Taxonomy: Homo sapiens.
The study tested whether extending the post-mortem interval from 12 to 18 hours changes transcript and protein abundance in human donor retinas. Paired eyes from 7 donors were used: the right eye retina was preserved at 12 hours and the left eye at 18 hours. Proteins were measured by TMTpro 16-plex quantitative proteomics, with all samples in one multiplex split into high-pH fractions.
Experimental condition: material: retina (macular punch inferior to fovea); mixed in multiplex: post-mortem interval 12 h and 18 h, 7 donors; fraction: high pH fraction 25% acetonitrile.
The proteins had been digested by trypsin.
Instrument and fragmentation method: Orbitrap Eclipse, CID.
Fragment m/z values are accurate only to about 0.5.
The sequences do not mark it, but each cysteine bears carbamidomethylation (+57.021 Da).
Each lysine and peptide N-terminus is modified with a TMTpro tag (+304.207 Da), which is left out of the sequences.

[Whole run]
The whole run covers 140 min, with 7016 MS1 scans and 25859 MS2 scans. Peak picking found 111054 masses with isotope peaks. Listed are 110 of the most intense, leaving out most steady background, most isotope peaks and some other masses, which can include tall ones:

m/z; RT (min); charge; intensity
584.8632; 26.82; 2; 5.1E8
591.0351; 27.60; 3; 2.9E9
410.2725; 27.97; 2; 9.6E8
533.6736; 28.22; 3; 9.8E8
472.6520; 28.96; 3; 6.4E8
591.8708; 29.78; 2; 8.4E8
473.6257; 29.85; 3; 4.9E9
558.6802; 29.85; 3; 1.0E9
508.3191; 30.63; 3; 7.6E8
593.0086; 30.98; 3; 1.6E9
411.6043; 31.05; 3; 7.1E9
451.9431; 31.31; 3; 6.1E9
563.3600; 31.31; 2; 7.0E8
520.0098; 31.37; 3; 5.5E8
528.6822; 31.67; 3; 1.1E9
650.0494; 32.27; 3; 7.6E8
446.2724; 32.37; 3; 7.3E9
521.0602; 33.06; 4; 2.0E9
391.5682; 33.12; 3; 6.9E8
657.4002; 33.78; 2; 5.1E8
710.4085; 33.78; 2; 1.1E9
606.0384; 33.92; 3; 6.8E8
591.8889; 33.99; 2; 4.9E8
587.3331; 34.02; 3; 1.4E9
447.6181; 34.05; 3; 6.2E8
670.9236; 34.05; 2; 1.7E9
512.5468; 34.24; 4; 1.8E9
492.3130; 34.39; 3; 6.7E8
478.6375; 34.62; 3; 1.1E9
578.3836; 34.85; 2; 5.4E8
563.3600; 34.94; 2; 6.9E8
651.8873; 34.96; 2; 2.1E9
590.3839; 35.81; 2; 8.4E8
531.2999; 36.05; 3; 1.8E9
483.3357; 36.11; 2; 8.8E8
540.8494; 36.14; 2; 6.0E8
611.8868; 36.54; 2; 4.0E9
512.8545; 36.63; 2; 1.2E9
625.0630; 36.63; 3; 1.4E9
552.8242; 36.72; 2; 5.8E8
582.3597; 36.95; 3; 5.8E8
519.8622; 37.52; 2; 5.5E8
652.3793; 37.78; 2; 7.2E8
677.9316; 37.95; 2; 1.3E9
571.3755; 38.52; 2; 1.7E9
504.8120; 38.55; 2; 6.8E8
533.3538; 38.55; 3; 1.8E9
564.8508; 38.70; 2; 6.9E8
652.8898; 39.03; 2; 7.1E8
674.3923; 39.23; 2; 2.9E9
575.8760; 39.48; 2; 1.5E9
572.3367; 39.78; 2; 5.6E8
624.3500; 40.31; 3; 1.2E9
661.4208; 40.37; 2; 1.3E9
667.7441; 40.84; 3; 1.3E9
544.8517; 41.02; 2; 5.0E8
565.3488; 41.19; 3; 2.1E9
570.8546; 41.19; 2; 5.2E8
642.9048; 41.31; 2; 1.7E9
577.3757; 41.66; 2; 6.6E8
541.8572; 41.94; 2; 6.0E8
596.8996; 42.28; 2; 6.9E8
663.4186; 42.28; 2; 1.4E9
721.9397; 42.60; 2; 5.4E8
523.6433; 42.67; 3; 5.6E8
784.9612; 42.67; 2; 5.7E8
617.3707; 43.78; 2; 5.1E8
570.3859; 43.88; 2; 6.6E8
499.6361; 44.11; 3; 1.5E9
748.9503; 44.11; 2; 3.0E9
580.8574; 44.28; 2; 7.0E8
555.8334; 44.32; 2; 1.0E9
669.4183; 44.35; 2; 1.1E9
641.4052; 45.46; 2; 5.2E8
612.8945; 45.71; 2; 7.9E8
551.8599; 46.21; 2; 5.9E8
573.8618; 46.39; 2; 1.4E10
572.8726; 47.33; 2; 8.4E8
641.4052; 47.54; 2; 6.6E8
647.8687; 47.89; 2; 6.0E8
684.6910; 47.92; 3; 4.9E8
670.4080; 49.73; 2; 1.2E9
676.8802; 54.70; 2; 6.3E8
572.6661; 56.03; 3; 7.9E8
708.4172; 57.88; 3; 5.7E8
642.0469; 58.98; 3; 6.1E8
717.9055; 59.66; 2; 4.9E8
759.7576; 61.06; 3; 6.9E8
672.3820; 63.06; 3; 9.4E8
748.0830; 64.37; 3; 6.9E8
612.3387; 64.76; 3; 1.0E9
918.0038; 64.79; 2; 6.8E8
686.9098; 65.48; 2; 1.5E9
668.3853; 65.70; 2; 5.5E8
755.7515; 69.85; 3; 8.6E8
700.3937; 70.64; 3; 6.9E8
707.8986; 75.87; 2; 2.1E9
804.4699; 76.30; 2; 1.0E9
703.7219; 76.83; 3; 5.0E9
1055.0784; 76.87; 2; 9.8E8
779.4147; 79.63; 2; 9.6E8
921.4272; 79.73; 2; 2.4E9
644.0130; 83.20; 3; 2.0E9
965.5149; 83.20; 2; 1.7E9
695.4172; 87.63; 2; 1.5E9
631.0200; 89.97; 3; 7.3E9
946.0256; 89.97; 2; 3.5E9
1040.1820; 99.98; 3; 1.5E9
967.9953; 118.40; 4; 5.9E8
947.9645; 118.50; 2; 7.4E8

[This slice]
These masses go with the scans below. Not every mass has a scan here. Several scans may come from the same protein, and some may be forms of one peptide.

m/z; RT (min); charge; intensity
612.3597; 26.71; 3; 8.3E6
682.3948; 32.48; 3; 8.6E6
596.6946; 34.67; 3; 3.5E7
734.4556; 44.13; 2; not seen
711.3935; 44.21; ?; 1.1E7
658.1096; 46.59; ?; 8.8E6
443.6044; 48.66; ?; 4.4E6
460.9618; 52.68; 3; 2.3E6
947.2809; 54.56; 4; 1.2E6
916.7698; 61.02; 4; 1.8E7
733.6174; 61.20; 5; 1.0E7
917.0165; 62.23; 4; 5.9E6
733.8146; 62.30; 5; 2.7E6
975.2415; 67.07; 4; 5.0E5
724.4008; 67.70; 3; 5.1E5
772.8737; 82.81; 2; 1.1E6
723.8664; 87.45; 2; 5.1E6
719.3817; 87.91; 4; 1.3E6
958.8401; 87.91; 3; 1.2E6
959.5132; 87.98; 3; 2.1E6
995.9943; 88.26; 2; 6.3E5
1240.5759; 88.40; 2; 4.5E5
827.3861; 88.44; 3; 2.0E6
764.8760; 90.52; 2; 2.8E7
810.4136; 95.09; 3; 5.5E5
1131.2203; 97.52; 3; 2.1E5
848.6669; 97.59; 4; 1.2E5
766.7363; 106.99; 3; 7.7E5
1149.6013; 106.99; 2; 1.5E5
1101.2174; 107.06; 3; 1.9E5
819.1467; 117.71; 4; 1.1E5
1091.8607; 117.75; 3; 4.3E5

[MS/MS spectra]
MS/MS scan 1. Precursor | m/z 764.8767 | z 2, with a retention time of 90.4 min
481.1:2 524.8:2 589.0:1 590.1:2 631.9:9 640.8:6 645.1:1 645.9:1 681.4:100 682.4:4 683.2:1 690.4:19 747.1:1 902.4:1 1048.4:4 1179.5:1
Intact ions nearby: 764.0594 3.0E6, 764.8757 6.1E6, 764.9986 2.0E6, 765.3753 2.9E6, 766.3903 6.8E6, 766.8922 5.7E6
Proposed sequence: DSWNAGIMTVM
Confidence: low, 60%
Could also be: none close
Protein: MICOS complex subunit MIC13 (MICOS13, Q5XKP0), if the peptide is right
Annotated peaks: 481.1 y4, 1048.4 b7, 1179.5 b8

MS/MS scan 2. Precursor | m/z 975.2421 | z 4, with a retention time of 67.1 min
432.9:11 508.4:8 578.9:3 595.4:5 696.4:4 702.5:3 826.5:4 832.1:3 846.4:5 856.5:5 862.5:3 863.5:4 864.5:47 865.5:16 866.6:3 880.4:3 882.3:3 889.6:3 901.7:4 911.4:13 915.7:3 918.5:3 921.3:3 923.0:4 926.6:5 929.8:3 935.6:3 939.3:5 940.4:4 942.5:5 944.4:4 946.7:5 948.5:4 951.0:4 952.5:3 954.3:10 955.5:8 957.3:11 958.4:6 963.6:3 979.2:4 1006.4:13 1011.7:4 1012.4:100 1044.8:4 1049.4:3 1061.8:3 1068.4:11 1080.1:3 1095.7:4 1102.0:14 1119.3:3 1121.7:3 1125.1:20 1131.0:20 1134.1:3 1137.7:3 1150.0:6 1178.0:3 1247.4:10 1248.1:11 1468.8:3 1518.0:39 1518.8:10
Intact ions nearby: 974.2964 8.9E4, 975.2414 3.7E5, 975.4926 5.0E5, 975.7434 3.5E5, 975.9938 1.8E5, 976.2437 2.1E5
Proposed sequence: FHTSTYDLPGPEGAGPFEASQPADSAVPATSGK
Confidence: high, 90%
Could also be: none close
Protein: Microtubule-associated protein 1A (MAP1A, P78559)
Annotated peaks: 508.4 y2, 595.4 y3, 696.4 y4, 864.5 y6, 432.9 y6++, 963.6 y7, 1121.7 y9, 1125.1 y21++, 578.9 b7++, 889.6 b14++, 1247.4 b21++, 1518.0 b27++, 957.3 b16-H2O++, 1131.0 b19-H2O++, 865.5 y6 13C

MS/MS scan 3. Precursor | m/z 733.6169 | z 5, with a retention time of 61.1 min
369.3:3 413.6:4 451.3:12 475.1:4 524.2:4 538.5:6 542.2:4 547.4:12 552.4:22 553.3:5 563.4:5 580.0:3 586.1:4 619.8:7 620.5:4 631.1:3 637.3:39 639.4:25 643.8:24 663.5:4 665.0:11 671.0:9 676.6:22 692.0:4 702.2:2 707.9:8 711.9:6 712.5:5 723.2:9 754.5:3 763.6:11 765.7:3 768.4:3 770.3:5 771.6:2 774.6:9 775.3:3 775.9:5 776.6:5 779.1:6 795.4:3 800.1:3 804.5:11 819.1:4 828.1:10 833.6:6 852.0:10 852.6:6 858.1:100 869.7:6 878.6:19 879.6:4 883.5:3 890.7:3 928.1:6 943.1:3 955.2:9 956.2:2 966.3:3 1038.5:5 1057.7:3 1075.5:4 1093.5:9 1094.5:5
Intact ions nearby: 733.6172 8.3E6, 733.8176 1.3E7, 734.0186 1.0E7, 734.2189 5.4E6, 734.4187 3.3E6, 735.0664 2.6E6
Proposed sequence: KPYQLIAQDNETEKPIDSETK
Confidence: very high, 99%
Could also be: none close
Protein: Excitatory amino acid transporter 1 (SLC1A3, P43003)
Annotated peaks: 451.3 y1, 552.4 y2, 768.4 y4, 883.5 y5, 1093.5 y7, 547.4 y7++, 763.6 y8++, 828.1 y9++, 878.6 y10++, 943.1 y11++, 1057.7 y13++, 676.6 b6++, 955.2 b11++, 858.1 b14+++, 1075.5 y7-H2O, 553.3 y2 13C, 1094.5 y7 13C

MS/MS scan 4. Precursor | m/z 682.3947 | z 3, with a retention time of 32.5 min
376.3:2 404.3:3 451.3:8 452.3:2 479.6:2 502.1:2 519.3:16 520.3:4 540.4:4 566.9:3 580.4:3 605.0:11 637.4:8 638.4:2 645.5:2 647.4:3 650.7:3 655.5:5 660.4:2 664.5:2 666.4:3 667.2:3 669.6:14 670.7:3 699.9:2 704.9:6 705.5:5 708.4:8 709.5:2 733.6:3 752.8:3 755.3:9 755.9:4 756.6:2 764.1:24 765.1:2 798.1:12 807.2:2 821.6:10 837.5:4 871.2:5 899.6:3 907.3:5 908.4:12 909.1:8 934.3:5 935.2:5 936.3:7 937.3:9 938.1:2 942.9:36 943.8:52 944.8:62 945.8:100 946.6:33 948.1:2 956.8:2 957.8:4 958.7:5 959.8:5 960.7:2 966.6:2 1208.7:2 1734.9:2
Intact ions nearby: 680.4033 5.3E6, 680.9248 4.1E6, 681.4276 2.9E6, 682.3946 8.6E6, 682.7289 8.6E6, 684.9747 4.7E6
Proposed sequence: VDQKEEAGEK
Confidence: very high, 99%
Could also be: none close
Protein: Isoform 3 of Seipin (BSCL2, Q96G97-4)
Annotated peaks: 451.3 y1, 580.4 y2, 637.4 y3, 708.4 y4, 837.5 y5, 966.6 y6, 764.1 y8++, 821.6 y9++, 404.3 b1, 519.3 b2, 647.4 b3, 540.4 b4++, 1208.7 b5, 605.0 b5++, 669.6 b6++, 704.9 b7++, 733.6 b8++, 798.1 b9++, 755.3 y8-H2O++ or y8-NH3++, 452.3 y1 13C, 520.3 b2 13C, 638.4 y3 13C, 709.5 y4 13C

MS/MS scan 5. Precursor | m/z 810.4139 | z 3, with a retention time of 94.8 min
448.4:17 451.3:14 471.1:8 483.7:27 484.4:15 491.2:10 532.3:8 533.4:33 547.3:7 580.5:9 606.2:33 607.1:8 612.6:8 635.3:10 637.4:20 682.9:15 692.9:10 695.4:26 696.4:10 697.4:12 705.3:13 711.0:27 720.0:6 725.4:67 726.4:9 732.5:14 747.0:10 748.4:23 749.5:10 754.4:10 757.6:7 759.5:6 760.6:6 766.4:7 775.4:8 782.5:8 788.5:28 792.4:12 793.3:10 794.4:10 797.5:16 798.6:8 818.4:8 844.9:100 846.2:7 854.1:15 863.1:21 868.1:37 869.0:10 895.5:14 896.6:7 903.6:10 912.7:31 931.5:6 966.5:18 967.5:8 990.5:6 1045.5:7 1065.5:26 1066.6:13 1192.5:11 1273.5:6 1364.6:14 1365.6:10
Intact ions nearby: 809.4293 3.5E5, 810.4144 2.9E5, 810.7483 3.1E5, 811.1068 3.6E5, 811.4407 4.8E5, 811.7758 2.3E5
Proposed sequence: GDSALFAVN[+0.9840]GFNILVDGGSDR
Confidence: high, 95%
Could also be: none close
Protein: Microtubule-associated protein 1A (MAP1A, P78559)
Annotated peaks: 491.2 y5, 606.2 y6, 705.3 y7, 818.4 y8, 931.5 y9, 1045.5 y10, 1192.5 y11, 1364.6 y13, 682.9 y13++, 732.5 y14++, 635.3 b4, 748.4 b5, 895.5 b6, 966.5 b7, 1065.5 b8, 533.4 b8++, 692.9 b11++, 863.1 b14++, 912.7 b15++, 797.5 b13-H2O++, 854.1 b14-H2O++, 903.6 b15-H2O++, 607.1 y6 13C, 749.5 b5 13C, 896.6 b6 13C, 967.5 b7 13C, 1066.6 b8 13C, 1365.6 y13 13C

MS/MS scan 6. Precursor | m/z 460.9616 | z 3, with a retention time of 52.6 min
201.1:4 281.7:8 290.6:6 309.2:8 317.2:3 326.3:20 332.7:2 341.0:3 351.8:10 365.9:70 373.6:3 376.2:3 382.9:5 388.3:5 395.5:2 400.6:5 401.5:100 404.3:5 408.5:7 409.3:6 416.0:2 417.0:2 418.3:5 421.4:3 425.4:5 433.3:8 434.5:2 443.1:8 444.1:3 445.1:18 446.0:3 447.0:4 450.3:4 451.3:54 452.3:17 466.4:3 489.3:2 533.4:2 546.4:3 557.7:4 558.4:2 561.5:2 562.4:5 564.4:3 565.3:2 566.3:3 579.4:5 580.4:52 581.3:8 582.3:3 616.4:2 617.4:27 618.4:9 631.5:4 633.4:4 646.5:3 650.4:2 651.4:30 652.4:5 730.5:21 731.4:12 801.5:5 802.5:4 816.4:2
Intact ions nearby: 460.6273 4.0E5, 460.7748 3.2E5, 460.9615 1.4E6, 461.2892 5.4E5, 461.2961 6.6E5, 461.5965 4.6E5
Proposed sequence: LAQLAEK
Confidence: low, 55%
Could also be: LQAIAEK (very low, 30%); QLALAEK (very low, 5%)
More than one sequence is compatible with the scan.
Annotated peaks (best match): 451.3 y1, 580.4 y2, 651.4 y3, 326.3 y3++, 418.3 b1, 489.3 b2, 617.4 b3, 730.5 b4, 365.9 b4++, 801.5 b5, 401.5 b5++, 433.3 y1-H2O, 562.4 y2-H2O, 633.4 y3-H2O, 452.3 y1 13C, 581.3 y2 13C, 618.4 b3 13C, 652.4 y3 13C, 731.4 b4 13C

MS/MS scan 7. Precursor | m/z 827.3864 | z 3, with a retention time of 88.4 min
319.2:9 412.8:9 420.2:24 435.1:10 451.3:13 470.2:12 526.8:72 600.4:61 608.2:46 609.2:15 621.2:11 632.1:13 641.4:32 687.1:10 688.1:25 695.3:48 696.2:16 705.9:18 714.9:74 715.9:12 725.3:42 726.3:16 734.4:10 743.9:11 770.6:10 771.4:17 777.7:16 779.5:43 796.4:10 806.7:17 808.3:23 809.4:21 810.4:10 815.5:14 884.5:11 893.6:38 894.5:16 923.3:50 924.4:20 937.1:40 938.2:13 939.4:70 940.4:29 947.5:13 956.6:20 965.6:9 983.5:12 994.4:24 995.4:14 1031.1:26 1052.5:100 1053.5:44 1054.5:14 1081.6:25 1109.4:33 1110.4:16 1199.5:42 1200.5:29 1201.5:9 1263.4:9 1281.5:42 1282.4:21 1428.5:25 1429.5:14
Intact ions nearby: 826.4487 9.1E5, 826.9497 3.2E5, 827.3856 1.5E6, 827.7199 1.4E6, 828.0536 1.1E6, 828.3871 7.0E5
Proposed sequence: TMGMVDIFN[+0.9840]GDADLSGMTGSR
Confidence: high, 90%
Could also be: none close
Protein: Serpin B3 (SERPINB3, P29508)
Annotated peaks: 319.2 y3, 420.2 y4, 608.2 y6, 695.3 y7, 808.3 y8, 923.3 y9, 994.4 y10, 1109.4 y11, 1281.5 y13, 641.4 y13++, 1428.5 y14, 714.9 y14++, 771.4 y15++, 725.3 b4, 412.8 b5++, 939.4 b6, 1052.5 b7, 526.8 b7++, 1199.5 b8, 600.4 b8++, 743.9 b11++, 779.5 b12++, 893.6 b14++, 937.1 b15++, 965.6 b16++, 1031.1 b17++, 1081.6 b18++, 705.9 y14-H2O++, 884.5 b14-H2O++, 956.6 b16-H2O++, 796.4 a5, 609.2 y6 13C, 696.2 y7 13C, 726.3 b4 13C, 924.4 y9 13C, 940.4 b6 13C, 995.4 y10 13C, 1053.5 b7 13C, 1110.4 y11 13C, 1200.5 b8 13C, 1282.4 y13 13C, 1429.5 y14 13C

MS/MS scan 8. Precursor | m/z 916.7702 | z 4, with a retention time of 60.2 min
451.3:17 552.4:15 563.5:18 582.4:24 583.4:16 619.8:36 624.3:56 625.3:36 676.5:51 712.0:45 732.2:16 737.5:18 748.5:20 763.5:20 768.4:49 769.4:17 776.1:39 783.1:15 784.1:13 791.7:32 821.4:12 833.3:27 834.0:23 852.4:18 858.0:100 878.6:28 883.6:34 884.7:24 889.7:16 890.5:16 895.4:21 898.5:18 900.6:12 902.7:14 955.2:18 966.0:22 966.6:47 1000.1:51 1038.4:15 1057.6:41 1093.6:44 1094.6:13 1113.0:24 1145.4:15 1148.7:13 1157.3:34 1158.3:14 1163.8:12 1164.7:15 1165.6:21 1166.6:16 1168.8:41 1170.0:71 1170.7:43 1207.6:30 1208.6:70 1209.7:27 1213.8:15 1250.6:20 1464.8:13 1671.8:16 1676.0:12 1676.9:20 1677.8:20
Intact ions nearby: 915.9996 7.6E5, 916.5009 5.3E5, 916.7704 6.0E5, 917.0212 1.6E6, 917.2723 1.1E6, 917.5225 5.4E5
The same neutral mass as scan 3, at another charge. Shared peaks include scan 3's y1, y2, y4, y5, y7, y8++, y10++ and y13++.
Proposed sequence: KPYQLIAQDNETEKPIDSETK
Confidence: very high, 99%
Could also be: none close
Protein: Excitatory amino acid transporter 1 (SLC1A3, P43003)
Annotated peaks: 451.3 y1, 552.4 y2, 768.4 y4, 883.6 y5, 1093.6 y7, 763.5 y8++, 878.6 y10++, 1000.1 y12++, 1057.6 y13++, 1157.3 y15++, 1213.8 y16++, 737.5 b1, 563.5 b4++, 619.8 b5++, 676.5 b6++, 712.0 b7++, 776.1 b8++, 955.2 b11++, 858.0 b14+++, 966.6 b17+++, 1038.4 b19+++, 890.5 b10++ or b15+++, 769.4 y4 13C, 884.7 y5 13C, 1094.6 y7 13C

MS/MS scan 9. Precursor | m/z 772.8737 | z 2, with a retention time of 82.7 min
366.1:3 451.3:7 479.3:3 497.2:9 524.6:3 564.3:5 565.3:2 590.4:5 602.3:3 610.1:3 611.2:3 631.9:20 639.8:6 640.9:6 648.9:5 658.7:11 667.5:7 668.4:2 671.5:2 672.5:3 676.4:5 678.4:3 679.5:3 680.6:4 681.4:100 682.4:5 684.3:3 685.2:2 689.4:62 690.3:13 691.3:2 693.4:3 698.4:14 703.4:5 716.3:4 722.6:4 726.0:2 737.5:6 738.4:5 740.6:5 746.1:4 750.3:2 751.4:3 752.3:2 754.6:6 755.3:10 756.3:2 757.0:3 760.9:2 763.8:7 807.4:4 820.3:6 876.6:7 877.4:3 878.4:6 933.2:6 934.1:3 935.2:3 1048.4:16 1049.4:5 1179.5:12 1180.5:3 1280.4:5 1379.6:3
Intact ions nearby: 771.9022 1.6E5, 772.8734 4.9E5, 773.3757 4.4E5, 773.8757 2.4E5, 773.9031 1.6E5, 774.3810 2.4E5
Proposed sequence: DSWNAGIMTVM[+15.9949]
Confidence: high, 90%
Could also be: none close
Protein: MICOS complex subunit MIC13 (MICOS13, Q5XKP0)
Annotated peaks: 366.1 y3, 497.2 y4, 693.4 b3, 807.4 b4, 878.4 b5, 1048.4 b7, 1179.5 b8, 1379.6 b10, 479.3 a2, 763.8 precursor-H2O++, 1049.4 b7 13C, 1180.5 b8 13C

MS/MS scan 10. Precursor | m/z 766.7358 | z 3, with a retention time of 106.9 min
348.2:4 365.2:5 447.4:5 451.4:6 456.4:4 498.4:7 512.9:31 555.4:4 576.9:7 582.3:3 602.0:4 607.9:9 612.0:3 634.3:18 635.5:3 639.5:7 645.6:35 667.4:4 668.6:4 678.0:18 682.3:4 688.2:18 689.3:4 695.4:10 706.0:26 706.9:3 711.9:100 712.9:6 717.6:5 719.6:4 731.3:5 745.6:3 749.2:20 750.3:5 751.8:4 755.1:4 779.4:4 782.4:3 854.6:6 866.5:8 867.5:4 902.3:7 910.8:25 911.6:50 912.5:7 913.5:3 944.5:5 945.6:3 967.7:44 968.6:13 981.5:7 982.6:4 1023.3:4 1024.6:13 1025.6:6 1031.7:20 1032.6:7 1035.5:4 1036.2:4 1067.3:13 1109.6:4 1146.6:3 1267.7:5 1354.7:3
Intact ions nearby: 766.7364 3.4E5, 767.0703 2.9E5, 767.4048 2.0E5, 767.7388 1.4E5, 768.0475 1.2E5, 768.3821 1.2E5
Proposed sequence: NYISEIQDSPQQLLQAF
Confidence: very high, 99%
Could also be: none close
Protein: Cytoplasmic dynein 2 heavy chain 1 (DYNC2H1, Q8NCM8)
Annotated peaks: 365.2 y3, 719.6 y6, 944.5 y8, 1146.6 y10, 582.3 b2, 695.4 b3, 782.4 b4, 911.6 b5, 1024.6 b6, 512.9 b6++, 1267.7 b8, 634.3 b8++, 1354.7 b9, 678.0 b9++, 854.6 b12++, 910.8 b13++, 967.7 b14++, 1067.3 b16++, 667.4 a3, 1031.7 y9 or b15++, 912.5 b5 13C, 945.6 y8 13C, 1025.6 b6 13C

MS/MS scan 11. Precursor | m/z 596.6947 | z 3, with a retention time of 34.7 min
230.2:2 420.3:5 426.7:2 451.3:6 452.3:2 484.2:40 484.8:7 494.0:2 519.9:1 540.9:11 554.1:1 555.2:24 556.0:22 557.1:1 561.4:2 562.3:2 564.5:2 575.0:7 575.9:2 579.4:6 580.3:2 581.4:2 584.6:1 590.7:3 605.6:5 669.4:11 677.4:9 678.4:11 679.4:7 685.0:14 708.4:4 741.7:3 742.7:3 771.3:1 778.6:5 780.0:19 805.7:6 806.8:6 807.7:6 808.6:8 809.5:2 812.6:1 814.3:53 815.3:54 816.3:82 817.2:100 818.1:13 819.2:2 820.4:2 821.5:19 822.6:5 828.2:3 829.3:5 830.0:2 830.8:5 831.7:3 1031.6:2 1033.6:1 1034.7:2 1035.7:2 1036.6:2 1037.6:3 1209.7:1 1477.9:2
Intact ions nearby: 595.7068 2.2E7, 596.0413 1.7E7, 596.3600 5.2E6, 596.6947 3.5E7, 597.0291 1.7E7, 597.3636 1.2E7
Proposed sequence: DKDLEQK
Confidence: very high, 99%
Could also be: none close
Protein: Microtubule-associated protein 1A (MAP1A, P78559)
Annotated peaks: 451.3 y1, 579.4 y2, 708.4 y3, 821.5 y4, 685.0 y6++, 420.3 b1, 484.2 b3++, 540.9 b4++, 605.6 b5++, 669.4 b6++, 562.3 y2-NH3, 590.7 precursor-H2O+++, 452.3 y1 13C, 580.3 y2 13C, 822.6 y4 13C

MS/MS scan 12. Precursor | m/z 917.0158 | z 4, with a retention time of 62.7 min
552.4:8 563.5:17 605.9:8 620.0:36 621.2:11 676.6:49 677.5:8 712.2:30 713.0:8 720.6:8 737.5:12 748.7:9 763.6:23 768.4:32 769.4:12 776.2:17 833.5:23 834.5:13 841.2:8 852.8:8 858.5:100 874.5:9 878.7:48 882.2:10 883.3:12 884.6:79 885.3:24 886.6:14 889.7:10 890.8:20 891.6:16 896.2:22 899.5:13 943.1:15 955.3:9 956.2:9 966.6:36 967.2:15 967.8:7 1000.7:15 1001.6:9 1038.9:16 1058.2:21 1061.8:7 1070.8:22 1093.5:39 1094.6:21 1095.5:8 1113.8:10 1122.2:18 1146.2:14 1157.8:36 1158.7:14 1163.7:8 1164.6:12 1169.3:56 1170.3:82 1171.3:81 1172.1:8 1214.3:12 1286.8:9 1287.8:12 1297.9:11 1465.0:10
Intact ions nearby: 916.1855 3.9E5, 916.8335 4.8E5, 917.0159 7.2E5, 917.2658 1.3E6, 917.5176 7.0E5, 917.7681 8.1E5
Relative to scan 8, this peptide measures about 0.98 Da heavier. Shared peaks include that scan's b19+++, y2, y4, y5, y7, y8++, y10++ and y16++.
Proposed sequence: KPYQLIAQDN[+0.9840]ETEKPIDSETK
Confidence: very high, 98%
Could also be: none close
Protein: Excitatory amino acid transporter 1 (SLC1A3, P43003)
Annotated peaks: 552.4 y2, 768.4 y4, 883.3 y5, 1093.5 y7, 763.6 y8++, 878.7 y10++, 943.1 y11++, 1000.7 y12++, 1058.2 y13++, 1122.2 y14++, 748.7 y14+++, 1157.8 y15++, 1214.3 y16++, 1465.0 y20++, 737.5 b1, 563.5 b4++, 620.0 b5++, 676.6 b6++, 712.2 b7++, 776.2 b8++, 833.5 b9++, 1070.8 b13++, 1286.8 b14++, 858.5 b14+++, 966.6 b17+++, 1038.9 b19+++, 882.2 b10-H2O++, 1061.8 b13-H2O++, 769.4 y4 13C, 1094.6 y7 13C

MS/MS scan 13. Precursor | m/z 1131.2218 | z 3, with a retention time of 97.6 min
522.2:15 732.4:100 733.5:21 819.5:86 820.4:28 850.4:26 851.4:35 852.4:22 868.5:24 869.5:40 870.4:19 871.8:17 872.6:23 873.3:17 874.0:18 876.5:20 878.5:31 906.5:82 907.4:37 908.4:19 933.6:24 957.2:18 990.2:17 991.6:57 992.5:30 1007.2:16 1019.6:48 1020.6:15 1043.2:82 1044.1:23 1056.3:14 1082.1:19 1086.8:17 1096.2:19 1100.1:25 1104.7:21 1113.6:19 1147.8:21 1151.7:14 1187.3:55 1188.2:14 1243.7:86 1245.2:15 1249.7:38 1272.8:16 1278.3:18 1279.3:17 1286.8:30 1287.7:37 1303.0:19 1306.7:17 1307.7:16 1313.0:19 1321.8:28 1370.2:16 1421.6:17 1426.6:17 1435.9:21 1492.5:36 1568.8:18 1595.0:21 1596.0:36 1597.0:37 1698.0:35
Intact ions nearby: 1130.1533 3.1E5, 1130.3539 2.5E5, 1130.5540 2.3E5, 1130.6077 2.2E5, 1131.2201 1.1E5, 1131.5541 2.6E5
Proposed sequence: GQQFLLEEGDFEDSNACGALSSPILSFR
Confidence: very high, 99%
Could also be: none close
Protein: Very large A-kinase anchor protein (CRYBG3, Q68DQ2)
Annotated peaks: 522.2 y4, 732.4 y6, 819.5 y7, 906.5 y8, 1019.6 y9, 1147.8 y11, 878.5 b5, 991.6 b6, 1249.7 b8, 1306.7 b9, 1421.6 b10, 1568.8 b11, 1043.2 b16++, 1151.7 b18++, 1187.3 b19++, 1243.7 b20++, 1435.9 b24++, 1492.5 b25++, 1321.8 b22-H2O++, 1370.2 b23-H2O++, 733.5 y6 13C, 820.4 y7 13C, 907.4 y8 13C, 992.5 b6 13C, 1020.6 y9 13C

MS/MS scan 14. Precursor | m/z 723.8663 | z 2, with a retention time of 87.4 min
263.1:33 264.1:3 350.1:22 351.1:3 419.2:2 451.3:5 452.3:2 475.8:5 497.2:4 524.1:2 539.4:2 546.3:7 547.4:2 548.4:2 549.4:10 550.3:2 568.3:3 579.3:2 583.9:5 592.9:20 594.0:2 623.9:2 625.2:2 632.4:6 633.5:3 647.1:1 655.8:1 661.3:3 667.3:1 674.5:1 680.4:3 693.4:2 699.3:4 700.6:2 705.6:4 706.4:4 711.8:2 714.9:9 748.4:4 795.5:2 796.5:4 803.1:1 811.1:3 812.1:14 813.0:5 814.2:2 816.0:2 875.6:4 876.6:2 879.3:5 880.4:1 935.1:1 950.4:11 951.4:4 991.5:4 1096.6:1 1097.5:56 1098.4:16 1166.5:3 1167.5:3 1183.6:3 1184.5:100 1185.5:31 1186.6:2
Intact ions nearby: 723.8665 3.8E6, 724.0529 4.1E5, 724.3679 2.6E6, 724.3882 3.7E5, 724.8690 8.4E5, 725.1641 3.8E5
Proposed sequence: VETNMAFSPF
Confidence: very high, 99%
Could also be: none close
Protein: Plasma protease C1 inhibitor (SERPING1, P05155)
Annotated peaks: 263.1 y2, 350.1 y3, 497.2 y4, 568.3 y5, 699.3 y6, 748.4 b4, 879.3 b5, 950.4 b6, 1097.5 b7, 1184.5 b8, 1166.5 b8-H2O, 714.9 precursor-H2O++, 351.1 y3 13C, 880.4 b5 13C, 951.4 b6 13C, 1098.4 b7 13C, 1185.5 b8 13C

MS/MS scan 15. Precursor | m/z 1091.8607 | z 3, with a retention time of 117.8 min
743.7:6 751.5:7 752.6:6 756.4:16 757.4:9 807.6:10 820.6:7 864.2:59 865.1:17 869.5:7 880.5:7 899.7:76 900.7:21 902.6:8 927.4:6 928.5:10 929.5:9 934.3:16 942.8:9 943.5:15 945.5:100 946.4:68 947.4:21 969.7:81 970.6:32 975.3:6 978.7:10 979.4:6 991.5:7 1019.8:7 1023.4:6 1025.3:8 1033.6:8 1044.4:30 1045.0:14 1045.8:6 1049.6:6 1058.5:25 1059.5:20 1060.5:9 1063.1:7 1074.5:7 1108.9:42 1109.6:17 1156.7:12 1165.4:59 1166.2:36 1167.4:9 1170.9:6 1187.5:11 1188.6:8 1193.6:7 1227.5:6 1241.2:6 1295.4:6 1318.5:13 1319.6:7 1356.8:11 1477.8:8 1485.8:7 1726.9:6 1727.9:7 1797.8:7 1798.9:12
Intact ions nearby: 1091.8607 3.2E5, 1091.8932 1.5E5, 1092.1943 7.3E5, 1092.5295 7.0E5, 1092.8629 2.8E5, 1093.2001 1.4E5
Proposed sequence: TVFVEDMTEEQLASAMELPCGLTNLGN
Confidence: high, 90%
Could also be: none close
Protein: Ubiquitin carboxyl-terminal hydrolase 14 (USP14, P54578)
Annotated peaks: 945.5 y9, 1058.5 y10, 1187.5 y11, 1318.5 y12, 751.5 b4, 880.5 b5, 1227.5 b8, 1356.8 b9, 1485.8 b10, 807.6 b11++, 1726.9 b12, 864.2 b12++, 1797.8 b13, 899.7 b13++, 942.8 b14++, 978.7 b15++, 1044.4 b16++, 1108.9 b17++, 1165.4 b18++, 927.4 y9-H2O, 928.5 y9-NH3, 969.7 b15-H2O++, 946.4 y9 13C, 1059.5 y10 13C, 1188.6 y11 13C, 1319.6 y12 13C, 1727.9 b12 13C

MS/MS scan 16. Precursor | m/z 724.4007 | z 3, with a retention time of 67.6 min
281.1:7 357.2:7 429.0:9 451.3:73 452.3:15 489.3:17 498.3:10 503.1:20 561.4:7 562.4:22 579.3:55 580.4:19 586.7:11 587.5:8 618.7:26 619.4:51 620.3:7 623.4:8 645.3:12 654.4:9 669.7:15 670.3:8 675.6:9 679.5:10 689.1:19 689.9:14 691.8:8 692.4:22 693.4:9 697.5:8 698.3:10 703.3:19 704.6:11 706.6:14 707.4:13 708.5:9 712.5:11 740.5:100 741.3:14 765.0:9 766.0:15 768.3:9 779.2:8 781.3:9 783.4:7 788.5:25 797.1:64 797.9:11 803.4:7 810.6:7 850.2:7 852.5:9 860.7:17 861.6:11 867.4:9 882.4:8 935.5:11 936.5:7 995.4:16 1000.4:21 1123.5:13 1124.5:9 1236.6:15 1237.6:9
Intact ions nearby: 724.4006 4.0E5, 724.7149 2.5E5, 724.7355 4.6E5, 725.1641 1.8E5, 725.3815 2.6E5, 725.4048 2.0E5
Proposed sequence: SEEMTLQINELQK
Confidence: very high, 99%
Could also be: none close
Protein: A-kinase anchor protein 9 (AKAP9, Q99996)
Annotated peaks: 451.3 y1, 579.3 y2, 692.4 y3, 935.5 y5, 645.3 y8++, 781.3 b4, 882.4 b5, 995.4 b6, 498.3 b6++, 1123.5 b7, 1236.6 b8, 618.7 b8++, 740.5 b10++, 797.1 b11++, 561.4 y2-H2O, 803.4 y4-H2O, 489.3 b6-H2O++, 562.4 b7++ or y2-NH3, 452.3 y1 13C, 580.4 y2 13C, 693.4 y3 13C, 936.5 y5 13C, 1124.5 b7 13C, 1237.6 b8 13C

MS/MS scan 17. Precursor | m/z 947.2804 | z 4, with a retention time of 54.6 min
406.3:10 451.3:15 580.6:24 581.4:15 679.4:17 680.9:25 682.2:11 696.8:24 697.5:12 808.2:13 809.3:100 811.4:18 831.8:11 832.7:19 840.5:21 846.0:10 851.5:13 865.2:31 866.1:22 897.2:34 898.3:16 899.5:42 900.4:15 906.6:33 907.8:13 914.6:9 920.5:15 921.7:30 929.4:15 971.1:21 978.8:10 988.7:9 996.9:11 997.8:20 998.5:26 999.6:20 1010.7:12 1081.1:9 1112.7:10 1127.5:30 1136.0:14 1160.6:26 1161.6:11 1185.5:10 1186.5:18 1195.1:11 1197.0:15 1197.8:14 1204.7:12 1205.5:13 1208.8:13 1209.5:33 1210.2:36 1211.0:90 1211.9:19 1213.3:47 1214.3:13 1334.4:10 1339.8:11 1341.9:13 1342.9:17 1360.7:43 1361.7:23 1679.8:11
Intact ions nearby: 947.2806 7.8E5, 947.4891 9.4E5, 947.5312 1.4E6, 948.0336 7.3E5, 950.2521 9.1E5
Proposed sequence: TPGVGKEDAAEETVKPGPEEGTLEK with an M+1 precursor
Confidence: high, 90%
Could also be: none close
Protein: Microtubule-associated protein 1A (MAP1A, P78559)
Annotated peaks: 451.3 y1, 851.5 y5, 1360.7 y10, 680.9 y10++, 1197.0 y17++, 1127.5 y24+++, 406.3 b1, 696.8 b8++, 832.7 b11++, 897.2 b12++, 1213.3 b15++, 809.3 b15+++, 996.9 b14++ or y13++, 1361.7 y10 13C

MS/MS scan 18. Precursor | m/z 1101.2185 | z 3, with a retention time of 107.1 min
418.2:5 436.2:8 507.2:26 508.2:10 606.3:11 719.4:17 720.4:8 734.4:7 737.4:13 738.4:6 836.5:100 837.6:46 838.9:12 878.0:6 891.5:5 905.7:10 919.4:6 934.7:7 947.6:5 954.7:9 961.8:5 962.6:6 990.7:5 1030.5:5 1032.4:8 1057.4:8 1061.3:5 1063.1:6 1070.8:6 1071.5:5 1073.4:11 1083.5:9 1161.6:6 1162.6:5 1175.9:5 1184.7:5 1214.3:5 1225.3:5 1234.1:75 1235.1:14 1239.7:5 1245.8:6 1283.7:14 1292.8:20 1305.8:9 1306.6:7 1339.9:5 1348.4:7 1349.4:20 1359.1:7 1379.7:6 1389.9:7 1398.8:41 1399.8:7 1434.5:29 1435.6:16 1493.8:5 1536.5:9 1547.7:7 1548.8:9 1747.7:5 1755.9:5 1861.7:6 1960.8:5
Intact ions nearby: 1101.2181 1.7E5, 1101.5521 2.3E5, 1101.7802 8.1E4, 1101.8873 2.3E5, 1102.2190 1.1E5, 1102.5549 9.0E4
Proposed sequence: ITAFVPNDGCLN[+0.9840]FIEENDEVLVAGFGR
Confidence: low, 45%
Could also be: ITAFVPNDGCLNFIEEN[+0.9840]DEVLVAGFGR (very low, 35%); ITAFVPN[+0.9840]DGCLNFIEENDEVLVAGFGR (very low, 5%)
Too few site-determining ions to place the modification firmly.
Protein: Small ribosomal subunit protein uS12 (RPS23, P62266)
Annotated peaks (best match): 436.2 y4, 507.2 y5, 606.3 y6, 719.4 y7, 947.6 y9, 1305.8 y12, 1434.5 y13, 1547.7 y14, 905.7 y16++, 737.4 b4, 836.5 b5, 1379.7 b10, 878.0 b13++, 934.7 b14++, 838.9 y15-H2O++, 1030.5 b7-NH3, 508.2 y5 13C, 720.4 y7 13C, 738.4 b4 13C, 837.6 b5 13C, 1306.6 y12 13C, 1435.6 y13 13C

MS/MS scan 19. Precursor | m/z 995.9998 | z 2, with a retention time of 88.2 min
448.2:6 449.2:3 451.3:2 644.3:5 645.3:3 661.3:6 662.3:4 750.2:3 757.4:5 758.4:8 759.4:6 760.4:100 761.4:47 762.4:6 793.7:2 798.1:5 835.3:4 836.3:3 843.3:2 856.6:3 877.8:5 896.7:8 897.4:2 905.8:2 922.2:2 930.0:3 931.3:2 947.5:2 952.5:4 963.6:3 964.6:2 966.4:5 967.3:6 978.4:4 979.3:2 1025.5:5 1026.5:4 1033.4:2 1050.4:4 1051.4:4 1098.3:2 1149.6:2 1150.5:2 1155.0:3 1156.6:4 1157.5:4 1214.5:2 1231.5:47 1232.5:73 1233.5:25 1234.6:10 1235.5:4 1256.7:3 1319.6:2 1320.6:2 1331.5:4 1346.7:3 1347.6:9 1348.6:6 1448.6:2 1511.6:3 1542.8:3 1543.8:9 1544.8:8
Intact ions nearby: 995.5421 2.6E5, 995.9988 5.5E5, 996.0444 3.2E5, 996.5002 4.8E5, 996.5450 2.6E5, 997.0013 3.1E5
Proposed sequence: AGEVVPPAMYQFSQY
Confidence: low, 55%
Could also be: none close
Protein: MICOS complex subunit MIC13 (MICOS13, Q5XKP0), if the peptide is right
Annotated peaks: 835.3 y6, 966.4 y7, 1231.5 y10, 661.3 b4, 760.4 b5, 1025.5 b8, 1156.6 b9, 1319.6 b10, 1214.5 y10-NH3, 761.4 b5 13C, 1026.5 b8 13C, 1320.6 b10 13C

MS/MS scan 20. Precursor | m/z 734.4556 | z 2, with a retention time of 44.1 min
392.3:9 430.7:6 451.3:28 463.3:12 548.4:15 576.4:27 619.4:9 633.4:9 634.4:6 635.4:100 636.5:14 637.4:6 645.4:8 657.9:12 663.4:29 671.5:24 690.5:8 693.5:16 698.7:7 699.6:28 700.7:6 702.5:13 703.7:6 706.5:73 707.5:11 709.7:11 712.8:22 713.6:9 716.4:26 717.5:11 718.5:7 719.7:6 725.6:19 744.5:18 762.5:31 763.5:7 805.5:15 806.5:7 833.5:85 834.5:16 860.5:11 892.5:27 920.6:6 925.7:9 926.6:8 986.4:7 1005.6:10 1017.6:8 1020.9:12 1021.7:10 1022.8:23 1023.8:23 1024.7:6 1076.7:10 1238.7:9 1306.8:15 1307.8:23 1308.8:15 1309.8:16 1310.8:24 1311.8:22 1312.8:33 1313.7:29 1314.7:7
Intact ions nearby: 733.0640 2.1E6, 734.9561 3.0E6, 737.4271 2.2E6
Proposed sequence: SALSVAPSK
Confidence: very high, 99%
Could also be: none close
Protein: MICOS complex subunit MIC13 (MICOS13, Q5XKP0)
Annotated peaks: 451.3 y1, 635.4 y3, 706.5 y4, 805.5 y5, 892.5 y6, 1005.6 y7, 1076.7 y8, 392.3 b1, 463.3 b2, 576.4 b3, 663.4 b4, 762.5 b5, 833.5 b6, 1017.6 b8, 645.4 b4-H2O, 744.5 b5-H2O, 548.4 a3, 725.6 precursor-H2O++, 636.5 y3 13C, 707.5 y4 13C, 763.5 b5 13C, 806.5 y5 13C, 834.5 b6 13C

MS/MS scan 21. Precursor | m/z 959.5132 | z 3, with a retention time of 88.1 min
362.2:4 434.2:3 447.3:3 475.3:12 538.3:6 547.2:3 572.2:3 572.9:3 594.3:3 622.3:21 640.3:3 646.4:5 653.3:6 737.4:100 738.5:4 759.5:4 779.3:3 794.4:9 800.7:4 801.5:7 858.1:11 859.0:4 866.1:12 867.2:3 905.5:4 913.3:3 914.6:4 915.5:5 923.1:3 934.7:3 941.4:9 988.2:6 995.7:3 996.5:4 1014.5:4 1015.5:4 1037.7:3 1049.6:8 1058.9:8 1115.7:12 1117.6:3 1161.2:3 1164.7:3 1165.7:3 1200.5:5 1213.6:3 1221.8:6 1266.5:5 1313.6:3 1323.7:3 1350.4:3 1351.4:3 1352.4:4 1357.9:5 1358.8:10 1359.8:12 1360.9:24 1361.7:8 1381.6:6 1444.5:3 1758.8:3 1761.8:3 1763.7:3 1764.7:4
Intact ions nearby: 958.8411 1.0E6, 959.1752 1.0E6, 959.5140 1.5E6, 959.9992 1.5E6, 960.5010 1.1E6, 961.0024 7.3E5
Proposed sequence: ELVLSSPEDLTQDFEEMKR with an M+2 precursor
Confidence: moderate, 75%
Could also be: ELVLSSPEDLTQ[+0.9840]DFEEMKR with an M+1 precursor (very low, 15%)
The 1 Da shift has two readings: isotope or deamidation.
Protein: Microtubule-associated protein 1A (MAP1A, P78559)
Annotated peaks (best match): 996.5 y5, 923.1 y12++, 1058.9 y15++, 1164.7 y17++, 434.2 b1, 547.2 b2, 646.4 b3, 759.5 b4, 915.5 b6-H2O, 1359.8 a10

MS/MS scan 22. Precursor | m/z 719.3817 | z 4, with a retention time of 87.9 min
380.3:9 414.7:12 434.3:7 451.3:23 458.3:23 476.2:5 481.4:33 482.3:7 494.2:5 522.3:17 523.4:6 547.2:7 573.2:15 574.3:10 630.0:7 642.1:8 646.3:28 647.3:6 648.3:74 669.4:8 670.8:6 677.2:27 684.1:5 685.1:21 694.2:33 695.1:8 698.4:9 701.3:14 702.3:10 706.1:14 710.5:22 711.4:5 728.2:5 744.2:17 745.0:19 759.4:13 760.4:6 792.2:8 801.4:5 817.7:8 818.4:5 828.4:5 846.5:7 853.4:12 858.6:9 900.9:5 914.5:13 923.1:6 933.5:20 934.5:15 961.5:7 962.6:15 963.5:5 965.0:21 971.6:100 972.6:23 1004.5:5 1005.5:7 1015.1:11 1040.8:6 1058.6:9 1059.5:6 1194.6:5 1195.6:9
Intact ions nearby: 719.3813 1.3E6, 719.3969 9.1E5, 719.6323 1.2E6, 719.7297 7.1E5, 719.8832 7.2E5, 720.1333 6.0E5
Proposed sequence: ELVLSSPEDLTQDFEEMKR
Confidence: very high, 99%
Could also be: none close
Protein: Microtubule-associated protein 1A (MAP1A, P78559)
Annotated peaks: 744.2 y9++, 858.6 y11++, 923.1 y12++, 971.6 y13++, 648.3 y13+++, 1015.1 y14++, 677.2 y14+++, 1058.6 y15++, 706.1 y15+++, 547.2 b2, 646.3 b3, 759.4 b4, 846.5 b5, 933.5 b6, 694.2 b10++, 1004.5 b15++, 962.6 y13-H2O++, 828.4 b5-H2O, 647.3 b3 13C, 760.4 b4 13C

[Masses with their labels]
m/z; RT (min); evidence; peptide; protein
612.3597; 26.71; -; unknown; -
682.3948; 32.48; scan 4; VDQKEEAGEK; BSCL2
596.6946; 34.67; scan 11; DKDLEQK; MAP1A
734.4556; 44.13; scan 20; SALSVAPSK; MICOS13
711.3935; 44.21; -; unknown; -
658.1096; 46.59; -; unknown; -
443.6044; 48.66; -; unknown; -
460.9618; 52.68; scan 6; LAQLAEK (uncertain); -
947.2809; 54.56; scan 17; TPGVGKEDAAEETVKPGPEEGTLEK with an M+1 precursor; MAP1A
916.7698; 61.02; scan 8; KPYQLIAQDNETEKPIDSETK; SLC1A3
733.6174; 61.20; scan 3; KPYQLIAQDNETEKPIDSETK; SLC1A3
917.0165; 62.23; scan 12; KPYQLIAQDN[+0.9840]ETEKPIDSETK; SLC1A3
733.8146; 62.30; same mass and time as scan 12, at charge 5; KPYQLIAQDN[+0.9840]ETEKPIDSETK; SLC1A3
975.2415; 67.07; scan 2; FHTSTYDLPGPEGAGPFEASQPADSAVPATSGK; MAP1A
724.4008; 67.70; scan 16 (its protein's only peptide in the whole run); SEEMTLQINELQK; AKAP9 (rests on one peptide)
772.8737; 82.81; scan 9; DSWNAGIMTVM[+15.9949]; MICOS13
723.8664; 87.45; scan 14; VETNMAFSPF; SERPING1
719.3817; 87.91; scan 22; ELVLSSPEDLTQDFEEMKR; MAP1A
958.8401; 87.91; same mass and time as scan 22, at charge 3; ELVLSSPEDLTQDFEEMKR; MAP1A
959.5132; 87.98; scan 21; ELVLSSPEDLTQDFEEMKR with an M+2 precursor (uncertain); MAP1A
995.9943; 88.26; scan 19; AGEVVPPAMYQFSQY (uncertain); MICOS13, if the peptide is right
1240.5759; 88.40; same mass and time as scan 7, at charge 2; TMGMVDIFN[+0.9840]GDADLSGMTGSR; SERPINB3
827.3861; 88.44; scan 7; TMGMVDIFN[+0.9840]GDADLSGMTGSR; SERPINB3
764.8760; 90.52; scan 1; DSWNAGIMTVM (uncertain); MICOS13, if the peptide is right
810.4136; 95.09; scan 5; GDSALFAVN[+0.9840]GFNILVDGGSDR; MAP1A
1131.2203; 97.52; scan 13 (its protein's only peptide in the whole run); GQQFLLEEGDFEDSNACGALSSPILSFR; CRYBG3 (rests on one peptide)
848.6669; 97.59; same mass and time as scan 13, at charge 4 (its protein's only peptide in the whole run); GQQFLLEEGDFEDSNACGALSSPILSFR; CRYBG3 (rests on one peptide)
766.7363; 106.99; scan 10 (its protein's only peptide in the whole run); NYISEIQDSPQQLLQAF; DYNC2H1 (rests on one peptide)
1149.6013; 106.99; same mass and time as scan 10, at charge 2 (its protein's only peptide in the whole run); NYISEIQDSPQQLLQAF; DYNC2H1 (rests on one peptide)
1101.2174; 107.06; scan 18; ITAFVPNDGCLN[+0.9840]FIEENDEVLVAGFGR (site uncertain); RPS23
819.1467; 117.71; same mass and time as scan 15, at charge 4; TVFVEDMTEEQLASAMELPCGLTNLGN; USP14
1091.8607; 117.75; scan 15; TVFVEDMTEEQLASAMELPCGLTNLGN; USP14

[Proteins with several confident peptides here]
- Scans 2, 5, 11, 17, 21 and 22: 5 peptides of Microtubule-associated protein 1A (MAP1A, P78559). These scans cover residues 48-68, 522-540, 768-800, 1036-1060 and 1475-1481 of its 2803 residues.
- Scans 9 and 20: 2 peptides of MICOS complex subunit MIC13 (MICOS13, Q5XKP0). These scans cover residues 82-101 of its 118 residues. Scans 1 and 19 may belong here too.